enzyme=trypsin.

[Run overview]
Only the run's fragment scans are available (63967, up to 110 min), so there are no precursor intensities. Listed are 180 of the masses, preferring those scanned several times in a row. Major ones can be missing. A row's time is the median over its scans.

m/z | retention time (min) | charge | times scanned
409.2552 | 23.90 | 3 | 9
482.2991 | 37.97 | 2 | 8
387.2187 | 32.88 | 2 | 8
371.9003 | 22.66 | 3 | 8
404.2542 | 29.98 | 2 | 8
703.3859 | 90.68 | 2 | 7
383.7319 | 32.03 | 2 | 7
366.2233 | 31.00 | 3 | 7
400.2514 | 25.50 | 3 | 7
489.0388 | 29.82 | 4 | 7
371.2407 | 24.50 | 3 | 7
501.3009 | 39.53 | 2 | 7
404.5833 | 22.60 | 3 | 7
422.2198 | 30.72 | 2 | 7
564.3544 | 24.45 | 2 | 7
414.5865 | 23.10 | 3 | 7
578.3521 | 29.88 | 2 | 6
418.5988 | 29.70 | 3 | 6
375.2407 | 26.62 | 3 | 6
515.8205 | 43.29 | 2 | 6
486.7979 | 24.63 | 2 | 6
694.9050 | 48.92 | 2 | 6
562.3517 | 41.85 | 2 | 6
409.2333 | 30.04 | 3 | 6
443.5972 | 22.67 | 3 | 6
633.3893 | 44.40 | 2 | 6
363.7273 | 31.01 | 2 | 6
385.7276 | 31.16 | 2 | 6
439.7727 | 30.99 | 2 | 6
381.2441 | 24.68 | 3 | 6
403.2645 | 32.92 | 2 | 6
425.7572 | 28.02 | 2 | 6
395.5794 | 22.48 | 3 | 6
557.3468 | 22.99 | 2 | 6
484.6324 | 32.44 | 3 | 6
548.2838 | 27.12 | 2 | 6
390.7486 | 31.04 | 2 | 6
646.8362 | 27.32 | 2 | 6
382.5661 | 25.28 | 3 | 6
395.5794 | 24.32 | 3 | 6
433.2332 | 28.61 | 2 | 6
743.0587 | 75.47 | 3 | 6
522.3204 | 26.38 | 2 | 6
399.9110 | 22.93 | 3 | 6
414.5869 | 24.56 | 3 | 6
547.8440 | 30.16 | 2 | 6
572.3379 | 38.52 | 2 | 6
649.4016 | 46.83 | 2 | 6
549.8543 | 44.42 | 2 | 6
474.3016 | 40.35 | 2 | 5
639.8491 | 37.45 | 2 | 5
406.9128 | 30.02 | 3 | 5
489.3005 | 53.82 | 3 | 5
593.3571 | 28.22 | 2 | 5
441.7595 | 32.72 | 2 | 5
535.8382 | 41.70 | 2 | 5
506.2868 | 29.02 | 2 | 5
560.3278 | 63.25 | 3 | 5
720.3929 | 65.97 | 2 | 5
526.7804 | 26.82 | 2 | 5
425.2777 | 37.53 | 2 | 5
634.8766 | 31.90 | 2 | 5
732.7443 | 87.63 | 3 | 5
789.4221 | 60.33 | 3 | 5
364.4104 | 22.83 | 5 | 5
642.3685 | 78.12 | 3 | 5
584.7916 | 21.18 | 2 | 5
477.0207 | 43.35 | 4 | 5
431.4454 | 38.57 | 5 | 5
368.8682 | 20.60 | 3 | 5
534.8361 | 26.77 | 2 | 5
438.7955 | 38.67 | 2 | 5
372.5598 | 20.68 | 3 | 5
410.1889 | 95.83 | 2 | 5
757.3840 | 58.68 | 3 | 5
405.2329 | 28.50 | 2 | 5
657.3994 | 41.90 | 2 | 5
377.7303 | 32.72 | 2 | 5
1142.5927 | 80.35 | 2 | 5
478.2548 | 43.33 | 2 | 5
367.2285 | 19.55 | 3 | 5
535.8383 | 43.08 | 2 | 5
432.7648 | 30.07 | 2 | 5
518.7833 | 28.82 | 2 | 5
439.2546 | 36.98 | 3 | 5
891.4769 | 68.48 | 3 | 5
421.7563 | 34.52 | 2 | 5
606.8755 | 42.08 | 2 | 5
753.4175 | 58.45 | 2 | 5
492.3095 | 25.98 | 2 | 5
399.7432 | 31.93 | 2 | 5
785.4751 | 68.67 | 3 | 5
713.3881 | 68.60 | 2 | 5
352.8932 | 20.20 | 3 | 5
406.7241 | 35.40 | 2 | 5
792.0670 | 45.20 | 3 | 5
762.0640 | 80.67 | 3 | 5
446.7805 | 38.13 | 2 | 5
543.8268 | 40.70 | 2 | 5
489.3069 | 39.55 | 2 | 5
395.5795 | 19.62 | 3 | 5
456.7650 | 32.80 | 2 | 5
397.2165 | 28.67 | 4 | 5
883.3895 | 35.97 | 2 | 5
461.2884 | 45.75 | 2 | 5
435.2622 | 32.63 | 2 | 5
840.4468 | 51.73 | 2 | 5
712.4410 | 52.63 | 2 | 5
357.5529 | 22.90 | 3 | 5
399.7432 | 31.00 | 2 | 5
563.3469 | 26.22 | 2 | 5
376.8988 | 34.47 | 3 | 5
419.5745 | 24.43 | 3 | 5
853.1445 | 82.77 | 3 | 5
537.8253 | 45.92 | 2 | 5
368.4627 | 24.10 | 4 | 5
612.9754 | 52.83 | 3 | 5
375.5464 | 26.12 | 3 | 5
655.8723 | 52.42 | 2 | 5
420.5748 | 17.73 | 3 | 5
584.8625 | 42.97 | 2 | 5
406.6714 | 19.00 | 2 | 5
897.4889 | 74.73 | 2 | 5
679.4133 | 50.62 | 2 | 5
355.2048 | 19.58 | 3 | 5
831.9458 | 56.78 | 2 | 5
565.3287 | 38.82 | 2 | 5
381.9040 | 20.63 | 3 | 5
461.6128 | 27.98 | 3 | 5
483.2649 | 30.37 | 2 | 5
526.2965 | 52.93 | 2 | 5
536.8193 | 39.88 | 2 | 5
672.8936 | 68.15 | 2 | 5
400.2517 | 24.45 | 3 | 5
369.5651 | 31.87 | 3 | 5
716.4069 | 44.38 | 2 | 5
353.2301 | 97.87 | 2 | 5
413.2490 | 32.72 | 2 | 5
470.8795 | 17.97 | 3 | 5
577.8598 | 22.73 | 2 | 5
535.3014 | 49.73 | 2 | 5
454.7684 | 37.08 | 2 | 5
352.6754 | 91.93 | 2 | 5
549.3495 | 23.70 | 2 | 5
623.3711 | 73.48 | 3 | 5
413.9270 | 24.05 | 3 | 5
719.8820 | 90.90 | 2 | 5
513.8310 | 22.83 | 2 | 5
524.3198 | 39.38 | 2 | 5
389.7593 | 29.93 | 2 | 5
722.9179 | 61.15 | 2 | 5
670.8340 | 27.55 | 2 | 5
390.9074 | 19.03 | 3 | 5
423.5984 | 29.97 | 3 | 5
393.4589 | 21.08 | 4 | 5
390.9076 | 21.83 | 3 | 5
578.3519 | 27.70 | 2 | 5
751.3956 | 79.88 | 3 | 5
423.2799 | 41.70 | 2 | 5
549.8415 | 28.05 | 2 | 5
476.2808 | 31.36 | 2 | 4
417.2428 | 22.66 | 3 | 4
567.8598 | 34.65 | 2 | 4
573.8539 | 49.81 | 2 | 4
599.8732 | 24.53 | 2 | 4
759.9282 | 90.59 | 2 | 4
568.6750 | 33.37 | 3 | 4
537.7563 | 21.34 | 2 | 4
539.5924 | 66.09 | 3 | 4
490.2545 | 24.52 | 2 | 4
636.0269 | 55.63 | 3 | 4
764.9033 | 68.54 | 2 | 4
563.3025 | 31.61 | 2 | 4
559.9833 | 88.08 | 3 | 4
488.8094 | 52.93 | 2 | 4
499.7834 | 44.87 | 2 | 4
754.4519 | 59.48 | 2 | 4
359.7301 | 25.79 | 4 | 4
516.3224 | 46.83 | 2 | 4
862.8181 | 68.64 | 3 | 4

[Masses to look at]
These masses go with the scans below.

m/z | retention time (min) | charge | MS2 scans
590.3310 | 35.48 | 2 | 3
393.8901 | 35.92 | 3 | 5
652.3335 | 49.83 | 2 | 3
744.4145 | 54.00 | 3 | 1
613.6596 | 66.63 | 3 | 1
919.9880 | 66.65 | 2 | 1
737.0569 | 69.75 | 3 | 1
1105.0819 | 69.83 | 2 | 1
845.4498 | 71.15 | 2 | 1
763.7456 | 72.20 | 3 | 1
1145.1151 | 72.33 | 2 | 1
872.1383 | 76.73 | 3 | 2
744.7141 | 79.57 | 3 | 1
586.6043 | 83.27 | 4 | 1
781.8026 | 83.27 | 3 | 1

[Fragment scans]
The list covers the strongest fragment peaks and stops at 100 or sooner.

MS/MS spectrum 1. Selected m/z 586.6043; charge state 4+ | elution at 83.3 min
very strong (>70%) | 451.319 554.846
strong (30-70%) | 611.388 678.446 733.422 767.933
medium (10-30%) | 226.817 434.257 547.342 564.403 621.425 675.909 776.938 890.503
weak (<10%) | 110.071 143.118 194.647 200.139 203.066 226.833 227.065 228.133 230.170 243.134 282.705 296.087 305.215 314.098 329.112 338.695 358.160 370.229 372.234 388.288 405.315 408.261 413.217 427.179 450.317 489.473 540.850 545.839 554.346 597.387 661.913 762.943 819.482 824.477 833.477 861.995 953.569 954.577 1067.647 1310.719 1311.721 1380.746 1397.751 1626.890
Ion assignments:
451.319 y1
564.403 y2
282.705 y2^2
621.425 y3
678.446 y4
434.257 b1
547.342 b2
554.846 b4^2
611.388 b5^2
675.909 b6^2
733.422 b7^2
776.938 b8^2
833.477 b9^2
861.995 b10^2
890.503 b11^2
545.839 b4-18^2
767.933 b8-18^2
824.477 b9-18^2
203.066 internal-N(+0.98)S
228.133 internal-LGG
243.134 internal-LE
358.160 internal-LEN(+0.98)
305.215 cleaved tag
Match: (+304.21)-ELEK(+304.21)LEN(+0.98)SLGGIK(+304.21), near certain

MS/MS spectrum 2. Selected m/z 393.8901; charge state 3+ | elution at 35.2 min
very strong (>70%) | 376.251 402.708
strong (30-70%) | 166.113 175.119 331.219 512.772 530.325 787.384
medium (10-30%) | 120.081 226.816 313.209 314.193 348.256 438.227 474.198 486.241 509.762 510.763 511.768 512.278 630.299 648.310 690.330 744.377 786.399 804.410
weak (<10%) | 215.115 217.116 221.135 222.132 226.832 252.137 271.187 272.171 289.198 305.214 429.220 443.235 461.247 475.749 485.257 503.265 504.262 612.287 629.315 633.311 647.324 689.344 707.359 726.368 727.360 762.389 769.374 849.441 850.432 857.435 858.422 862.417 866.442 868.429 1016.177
Ion assignments:
175.119 y1
331.219 y2
166.113 y2^2
503.265 y4
252.137 y4^2
707.359 y6
804.410 y7
402.708 y7^2
376.251 b1
530.325 b3
849.441 b6
313.209 y2-18
314.193 y2-17
429.220 y3-17
215.115 y3-17^2
485.257 y4-18
486.241 y4-17
633.311 y5-17
689.344 y6-18
690.330 y6-17
786.399 y7-18
787.384 y7-17
348.256 a1
474.198 internal-PGFGD
630.299 internal-PGFGDR
120.081 immonium F
305.214 cleaved tag
Match: (+304.21)-APGFGDRR, near certain

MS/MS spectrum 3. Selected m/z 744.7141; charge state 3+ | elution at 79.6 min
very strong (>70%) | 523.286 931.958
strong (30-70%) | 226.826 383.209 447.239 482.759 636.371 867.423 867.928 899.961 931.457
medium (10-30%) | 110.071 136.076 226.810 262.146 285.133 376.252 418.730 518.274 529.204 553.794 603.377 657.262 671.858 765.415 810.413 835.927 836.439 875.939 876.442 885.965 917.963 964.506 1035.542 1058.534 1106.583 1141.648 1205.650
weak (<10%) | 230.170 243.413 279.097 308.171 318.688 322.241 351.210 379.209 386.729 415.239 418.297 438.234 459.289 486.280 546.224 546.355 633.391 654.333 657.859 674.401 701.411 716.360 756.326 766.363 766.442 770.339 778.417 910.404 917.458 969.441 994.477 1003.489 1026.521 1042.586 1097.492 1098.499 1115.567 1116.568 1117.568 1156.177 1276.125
Ion assignments:
716.360 y7
1003.489 y10
1116.568 y11
418.297 b1
546.355 b2
603.377 b3
766.442 b4
1115.567 b7
1026.521 b6-18
136.076 immonium Y
1117.568 y11 13C
Match: (+304.21)-LQGYYDALAESGIAANDR selected as M+1, toss-up

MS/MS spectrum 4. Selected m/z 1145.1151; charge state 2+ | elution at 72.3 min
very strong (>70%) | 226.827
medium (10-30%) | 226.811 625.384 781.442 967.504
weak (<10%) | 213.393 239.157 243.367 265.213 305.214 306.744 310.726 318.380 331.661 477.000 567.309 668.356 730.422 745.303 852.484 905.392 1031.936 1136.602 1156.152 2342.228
Ion assignments:
625.384 y3
567.309 b2
668.356 b3
781.442 b4
852.484 b5
967.504 b6
1136.602 p-17^2
305.214 cleaved tag
Match: (+304.21)-FDTIADNENLNISSK(+304.21), very likely

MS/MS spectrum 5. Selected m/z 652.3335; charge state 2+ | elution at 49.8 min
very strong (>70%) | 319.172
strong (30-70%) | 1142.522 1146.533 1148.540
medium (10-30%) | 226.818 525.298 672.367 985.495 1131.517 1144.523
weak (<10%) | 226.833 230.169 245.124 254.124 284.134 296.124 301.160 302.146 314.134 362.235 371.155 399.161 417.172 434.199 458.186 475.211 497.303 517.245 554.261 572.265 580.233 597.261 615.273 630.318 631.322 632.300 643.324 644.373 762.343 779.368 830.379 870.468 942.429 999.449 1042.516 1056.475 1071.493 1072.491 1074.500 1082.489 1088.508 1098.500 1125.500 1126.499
Ion assignments:
319.172 y3
434.199 y4
632.300 y6
779.368 y7
942.429 y8
362.235 b1
525.298 b2
672.367 b3
870.468 b5
985.495 b6
1042.516 b7
245.124 y2-17
301.160 y3-18
302.146 y3-17
417.172 y4-17
615.273 y6-17
762.343 y7-17
497.303 a2
644.373 a3
643.324 p-18^2
296.124 internal-PTD-18
314.134 internal-PTD
371.155 internal-PTDG
458.186 internal-PTDGS
Match: (+304.21)-GYFPTDGSR, near certain

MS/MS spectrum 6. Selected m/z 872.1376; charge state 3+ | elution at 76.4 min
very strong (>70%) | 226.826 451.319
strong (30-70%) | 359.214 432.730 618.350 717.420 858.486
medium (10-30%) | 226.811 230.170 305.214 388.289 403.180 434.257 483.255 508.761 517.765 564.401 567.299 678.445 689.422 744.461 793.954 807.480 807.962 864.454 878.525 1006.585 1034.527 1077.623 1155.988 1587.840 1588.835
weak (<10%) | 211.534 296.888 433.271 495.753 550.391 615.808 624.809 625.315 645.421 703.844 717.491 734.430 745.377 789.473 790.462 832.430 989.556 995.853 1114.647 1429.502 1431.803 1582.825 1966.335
Ion assignments:
451.319 y1
564.401 y2
678.445 y3
807.480 y4
878.525 y5
1006.585 y6
1077.623 y7
433.271 b2
618.350 b4
717.420 b5
864.454 b6
789.473 y4-18
790.462 y4-17
989.556 y6-17
1034.527 b8-18
689.422 a5
403.180 internal-TSVD
305.214 cleaved tag
Match: (+304.21)-GAANVM(+15.99)TSVDASLAQAENLK(+304.21), near certain

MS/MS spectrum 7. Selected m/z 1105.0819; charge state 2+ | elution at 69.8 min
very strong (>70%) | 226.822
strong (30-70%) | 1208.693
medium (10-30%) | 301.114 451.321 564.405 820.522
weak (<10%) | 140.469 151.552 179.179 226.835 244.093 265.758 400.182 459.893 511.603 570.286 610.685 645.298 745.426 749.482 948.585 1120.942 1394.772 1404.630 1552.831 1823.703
Ion assignments:
451.321 y1
564.405 y2
749.482 y4
820.522 y5
948.585 y6
1208.693 y8
1394.772 y9
1552.831 y11
244.093 b2
301.114 b3
400.182 b4
570.286 b6
645.298 internal-PYQANA
Match: NEGVVASSAWPYQANALK(+304.21), near certain

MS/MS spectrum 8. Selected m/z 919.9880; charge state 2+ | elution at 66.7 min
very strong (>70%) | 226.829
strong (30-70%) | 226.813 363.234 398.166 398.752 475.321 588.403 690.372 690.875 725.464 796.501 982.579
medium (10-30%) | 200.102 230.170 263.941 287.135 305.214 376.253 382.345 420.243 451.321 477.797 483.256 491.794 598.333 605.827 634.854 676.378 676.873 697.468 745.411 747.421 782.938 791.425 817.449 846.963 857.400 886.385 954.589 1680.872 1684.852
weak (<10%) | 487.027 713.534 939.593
Ion assignments:
857.400 y8
376.253 b1
475.321 b2
588.403 b3
725.464 b4
796.501 b5
982.579 b6
690.372 b10^2
697.468 a4
954.589 a6
398.166 internal-PDGQ
305.214 cleaved tag
690.875 b10^2 13C
Match: (+304.21)-AVIHAWPDGQIAQE, near certain

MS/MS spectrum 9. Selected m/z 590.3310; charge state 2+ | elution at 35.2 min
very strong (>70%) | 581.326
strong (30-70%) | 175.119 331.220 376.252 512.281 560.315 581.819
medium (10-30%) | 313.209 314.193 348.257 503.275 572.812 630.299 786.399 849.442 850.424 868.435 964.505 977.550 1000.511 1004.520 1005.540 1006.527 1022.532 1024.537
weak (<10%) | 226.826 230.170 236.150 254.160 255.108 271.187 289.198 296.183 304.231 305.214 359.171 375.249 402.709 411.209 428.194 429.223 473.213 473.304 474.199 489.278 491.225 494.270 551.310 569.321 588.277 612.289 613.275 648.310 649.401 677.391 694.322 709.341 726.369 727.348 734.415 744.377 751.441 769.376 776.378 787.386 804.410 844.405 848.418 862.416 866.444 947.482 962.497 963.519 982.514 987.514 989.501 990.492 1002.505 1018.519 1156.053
Same neutral mass as scan 2, in a different charge state and at about the same time. Recurring here: scan 2's b1, b6, y1, y2, y7 and y7^2.
Ion assignments:
175.119 y1
331.220 y2
804.410 y7
402.709 y7^2
376.252 b1
473.304 b2
677.391 b4
734.415 b5
849.442 b6
1005.540 b7
313.209 y2-18
314.193 y2-17
429.223 y3-17
786.399 y7-18
787.386 y7-17
494.270 b7-18^2
348.257 a1
649.401 a4
977.550 a7
581.326 p-18^2
581.819 p-17^2
359.171 internal-PGFG
474.199 internal-PGFGD
630.299 internal-PGFGDR
305.214 cleaved tag
Match: (+304.21)-APGFGDRR, near certain

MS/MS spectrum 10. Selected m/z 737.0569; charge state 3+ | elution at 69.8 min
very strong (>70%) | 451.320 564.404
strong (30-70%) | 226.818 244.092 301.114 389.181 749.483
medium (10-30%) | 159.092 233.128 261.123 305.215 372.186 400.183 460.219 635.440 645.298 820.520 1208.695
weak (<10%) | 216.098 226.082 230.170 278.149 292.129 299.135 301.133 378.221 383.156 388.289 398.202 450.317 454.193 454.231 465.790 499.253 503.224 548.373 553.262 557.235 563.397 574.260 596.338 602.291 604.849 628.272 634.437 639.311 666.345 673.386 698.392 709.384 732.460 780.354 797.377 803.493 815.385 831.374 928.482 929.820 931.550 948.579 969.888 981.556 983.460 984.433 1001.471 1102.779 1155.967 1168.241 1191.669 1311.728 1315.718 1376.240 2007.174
Same neutral mass as scan 7, in a different charge state and at about the same time. The peaks in common include that scan's b3, b4, y1, y2, y4, y5, y6 and y8.
Ion assignments:
451.320 y1
564.404 y2
635.440 y3
749.483 y4
820.520 y5
948.579 y6
1208.695 y8
604.849 y8^2
244.092 b2
301.114 b3
400.183 b4
499.253 b5
815.385 b9
1001.471 b10
732.460 y4-17
803.493 y5-17
931.550 y6-17
1191.669 y8-17
596.338 y8-17^2
226.082 b2-18
383.156 b4-17
553.262 b6-17
639.311 b7-18
797.377 b9-18
983.460 b10-18
984.433 b10-17
216.098 a2
372.186 a4
233.128 internal-PY-28
261.123 internal-PY
292.129 internal-YQ
389.181 internal-PYQ
460.219 internal-PYQA
574.260 internal-PYQAN
645.298 internal-PYQANA
159.092 immonium W
305.215 cleaved tag
Match: NEGVVASSAWPYQANALK(+304.21), near certain

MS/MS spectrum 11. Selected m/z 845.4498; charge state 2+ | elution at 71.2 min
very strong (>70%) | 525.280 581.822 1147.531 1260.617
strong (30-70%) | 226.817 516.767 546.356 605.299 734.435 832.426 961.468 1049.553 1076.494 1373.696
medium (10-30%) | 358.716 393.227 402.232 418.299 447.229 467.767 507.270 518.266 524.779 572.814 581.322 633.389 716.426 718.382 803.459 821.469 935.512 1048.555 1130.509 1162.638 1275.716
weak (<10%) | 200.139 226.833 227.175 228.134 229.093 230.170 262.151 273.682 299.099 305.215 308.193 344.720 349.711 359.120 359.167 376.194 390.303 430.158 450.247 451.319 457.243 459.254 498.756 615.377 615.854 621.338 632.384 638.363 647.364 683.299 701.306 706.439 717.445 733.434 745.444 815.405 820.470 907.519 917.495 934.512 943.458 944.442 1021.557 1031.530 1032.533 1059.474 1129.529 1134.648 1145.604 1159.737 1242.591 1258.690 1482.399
Ion assignments: no ion series assigned
Match: unidentified
Seems to contain ions of: (+304.21)-LQSTSNNLLIADENLSAANSR/3 at m/z 845.78, with y2 262.151, y3 376.194, y4 447.229, y5 518.266, b2 546.356, y6 605.299, b3 633.389, y7 718.382, b4 734.435, b5 821.469, y8 832.426, b6 935.512, y9 961.468, b7 1049.553, y10 1076.494, y11 1147.531, b8 1162.638, y12 1260.617, b9 1275.716, y13 1373.696

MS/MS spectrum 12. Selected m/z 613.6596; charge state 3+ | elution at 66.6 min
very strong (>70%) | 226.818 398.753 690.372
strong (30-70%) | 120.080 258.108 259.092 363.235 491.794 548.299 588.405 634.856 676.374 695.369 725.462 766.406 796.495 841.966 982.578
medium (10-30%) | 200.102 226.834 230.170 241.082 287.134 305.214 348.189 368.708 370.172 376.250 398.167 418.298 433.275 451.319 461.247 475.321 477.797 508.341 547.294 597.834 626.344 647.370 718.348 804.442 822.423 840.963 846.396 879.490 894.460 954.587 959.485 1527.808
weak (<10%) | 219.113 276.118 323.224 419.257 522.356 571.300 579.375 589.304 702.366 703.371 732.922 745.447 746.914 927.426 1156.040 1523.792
The same neutral mass as scan 8, in a different charge state and at about the same time. The peaks in common include scan 8's b1, b2, b3, b4, b5, b6 and b10^2.
Ion assignments:
276.118 y2
376.250 b1
475.321 b2
588.405 b3
725.462 b4
363.235 b4^2
796.495 b5
398.753 b5^2
982.578 b6
491.794 b6^2
597.834 b8^2
626.344 b9^2
690.372 b10^2
746.914 b11^2
258.108 y2-18
259.092 y2-17
954.587 a6
398.167 internal-PDGQ
305.214 cleaved tag
Match: (+304.21)-AVIHAWPDGQIAQE, near certain
Probable second peptide in the scan: (+304.21)-QFDALLQEQSAQR/3 at m/z 613.33, with y4 461.247, y5 589.304, b3 695.369, y6 718.348, b4 766.406, b5 879.490, y8 959.485

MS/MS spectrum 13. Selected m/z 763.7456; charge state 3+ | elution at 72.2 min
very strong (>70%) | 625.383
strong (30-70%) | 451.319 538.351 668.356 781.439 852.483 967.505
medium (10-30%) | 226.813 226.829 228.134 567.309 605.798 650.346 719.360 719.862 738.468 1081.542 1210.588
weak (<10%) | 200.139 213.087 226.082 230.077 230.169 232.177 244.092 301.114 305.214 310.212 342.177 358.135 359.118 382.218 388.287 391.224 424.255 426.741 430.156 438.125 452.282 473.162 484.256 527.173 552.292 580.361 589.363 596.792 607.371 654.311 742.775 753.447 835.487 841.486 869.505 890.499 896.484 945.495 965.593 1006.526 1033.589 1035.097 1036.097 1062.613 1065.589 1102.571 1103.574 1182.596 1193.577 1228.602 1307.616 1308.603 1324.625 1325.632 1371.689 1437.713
The same neutral mass as scan 4, at another charge and at about the same time. The peaks in common include that scan's b2, b3, b4, b5, b6 and y3.
Ion assignments:
451.319 y1
538.351 y2
625.383 y3
738.468 y4
965.593 y6
452.282 b1
567.309 b2
668.356 b3
781.439 b4
852.483 b5
967.505 b6
1081.542 b7
1210.588 b8
1324.625 b9
1437.713 b10
607.371 y3-18
835.487 y5-17
1062.613 y7-17
650.346 b3-18
1307.616 b9-17
753.447 a4
1182.596 a8
200.139 internal-NL-28
226.082 internal-NE-18
228.134 internal-NL
230.077 internal-DN
244.092 internal-NE
301.114 internal-ADN
342.177 internal-NLN
358.135 internal-NEN
359.118 internal-DNE
430.156 internal-ADNE
473.162 internal-DNEN
305.214 cleaved tag
1325.632 b9 13C
Match: (+304.21)-FDTIADNENLNISSK(+304.21), near certain

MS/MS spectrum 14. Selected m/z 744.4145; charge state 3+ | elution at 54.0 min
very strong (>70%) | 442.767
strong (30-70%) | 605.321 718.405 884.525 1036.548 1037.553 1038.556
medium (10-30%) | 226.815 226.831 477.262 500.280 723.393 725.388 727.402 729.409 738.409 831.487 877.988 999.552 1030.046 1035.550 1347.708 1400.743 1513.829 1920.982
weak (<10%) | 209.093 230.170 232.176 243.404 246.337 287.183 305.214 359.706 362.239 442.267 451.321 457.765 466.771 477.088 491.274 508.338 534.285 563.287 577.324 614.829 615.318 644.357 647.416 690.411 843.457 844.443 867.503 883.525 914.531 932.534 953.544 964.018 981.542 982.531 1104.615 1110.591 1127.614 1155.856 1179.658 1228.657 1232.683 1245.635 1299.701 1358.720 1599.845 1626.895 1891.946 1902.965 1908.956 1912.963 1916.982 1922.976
Ion assignments:
884.525 y5
442.767 y5^2
999.552 y6
500.280 y6^2
1127.614 y7
1228.657 y8
614.829 y8^2
1299.701 y9
1400.743 y10
1513.829 y11
877.988 y14^2
362.239 b1
477.262 b2
534.285 b3
605.321 b4
718.405 b5
831.487 b6
932.534 b7
1104.615 b9
1232.683 b10
1347.708 b11
647.416 y3-17
867.503 y5-17
982.531 y6-17
1110.591 y7-17
914.531 b7-18
577.324 a4
690.411 a5
738.409 p-18^3
305.214 cleaved tag
Match: (+304.21)-GDGAILTATQN(+0.98)GYGK(+304.21)R, near certain

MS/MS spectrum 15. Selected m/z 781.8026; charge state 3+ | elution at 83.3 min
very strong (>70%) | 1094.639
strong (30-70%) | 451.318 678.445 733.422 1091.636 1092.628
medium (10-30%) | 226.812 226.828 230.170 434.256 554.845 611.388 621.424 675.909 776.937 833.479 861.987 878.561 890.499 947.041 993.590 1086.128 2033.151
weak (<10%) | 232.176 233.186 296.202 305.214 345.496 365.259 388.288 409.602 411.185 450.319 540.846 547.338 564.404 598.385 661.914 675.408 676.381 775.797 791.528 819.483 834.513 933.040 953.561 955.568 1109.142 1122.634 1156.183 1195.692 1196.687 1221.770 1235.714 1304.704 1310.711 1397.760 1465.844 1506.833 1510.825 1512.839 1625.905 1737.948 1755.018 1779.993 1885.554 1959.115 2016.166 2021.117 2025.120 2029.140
Same neutral mass as scan 1, in a different charge state and at about the same time. Shared peaks include scan 1's b8^2, b9^2, b10^2, b11^2, y1, y2, y3 and y4.
Ion assignments:
451.318 y1
564.404 y2
621.424 y3
678.445 y4
791.528 y5
878.561 y6
993.590 y7
1122.634 y8
1235.714 y9
834.513 y10^2
955.568 y12^2
434.256 b1
547.338 b2
676.381 b3
554.845 b4^2
1221.770 b5
611.388 b5^2
675.909 b6^2
1465.844 b7
733.422 b7^2
776.937 b8^2
833.479 b9^2
861.987 b10^2
1779.993 b11
890.499 b11^2
947.041 b12^2
775.797 p-18^3
305.214 cleaved tag
Match: (+304.21)-ELEK(+304.21)LEN(+0.98)SLGGIK(+304.21), near certain

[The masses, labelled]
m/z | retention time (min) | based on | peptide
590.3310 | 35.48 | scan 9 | (+304.21)-APGFGDRR
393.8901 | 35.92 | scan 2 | (+304.21)-APGFGDRR
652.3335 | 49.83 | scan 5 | (+304.21)-GYFPTDGSR
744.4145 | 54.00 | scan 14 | (+304.21)-GDGAILTATQN(+0.98)GYGK(+304.21)R
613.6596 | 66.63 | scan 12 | (+304.21)-AVIHAWPDGQIAQE
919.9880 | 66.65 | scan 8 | (+304.21)-AVIHAWPDGQIAQE
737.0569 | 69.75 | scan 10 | NEGVVASSAWPYQANALK(+304.21)
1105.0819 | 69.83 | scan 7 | NEGVVASSAWPYQANALK(+304.21)
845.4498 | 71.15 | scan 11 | unknown
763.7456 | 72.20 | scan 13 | (+304.21)-FDTIADNENLNISSK(+304.21)
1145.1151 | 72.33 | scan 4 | (+304.21)-FDTIADNENLNISSK(+304.21)
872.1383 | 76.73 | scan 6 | (+304.21)-GAANVM(+15.99)TSVDASLAQAENLK(+304.21)
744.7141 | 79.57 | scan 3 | (+304.21)-LQGYYDALAESGIAANDR selected as M+1 (uncertain)
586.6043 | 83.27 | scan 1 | (+304.21)-ELEK(+304.21)LEN(+0.98)SLGGIK(+304.21)
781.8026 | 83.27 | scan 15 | (+304.21)-ELEK(+304.21)LEN(+0.98)SLGGIK(+304.21)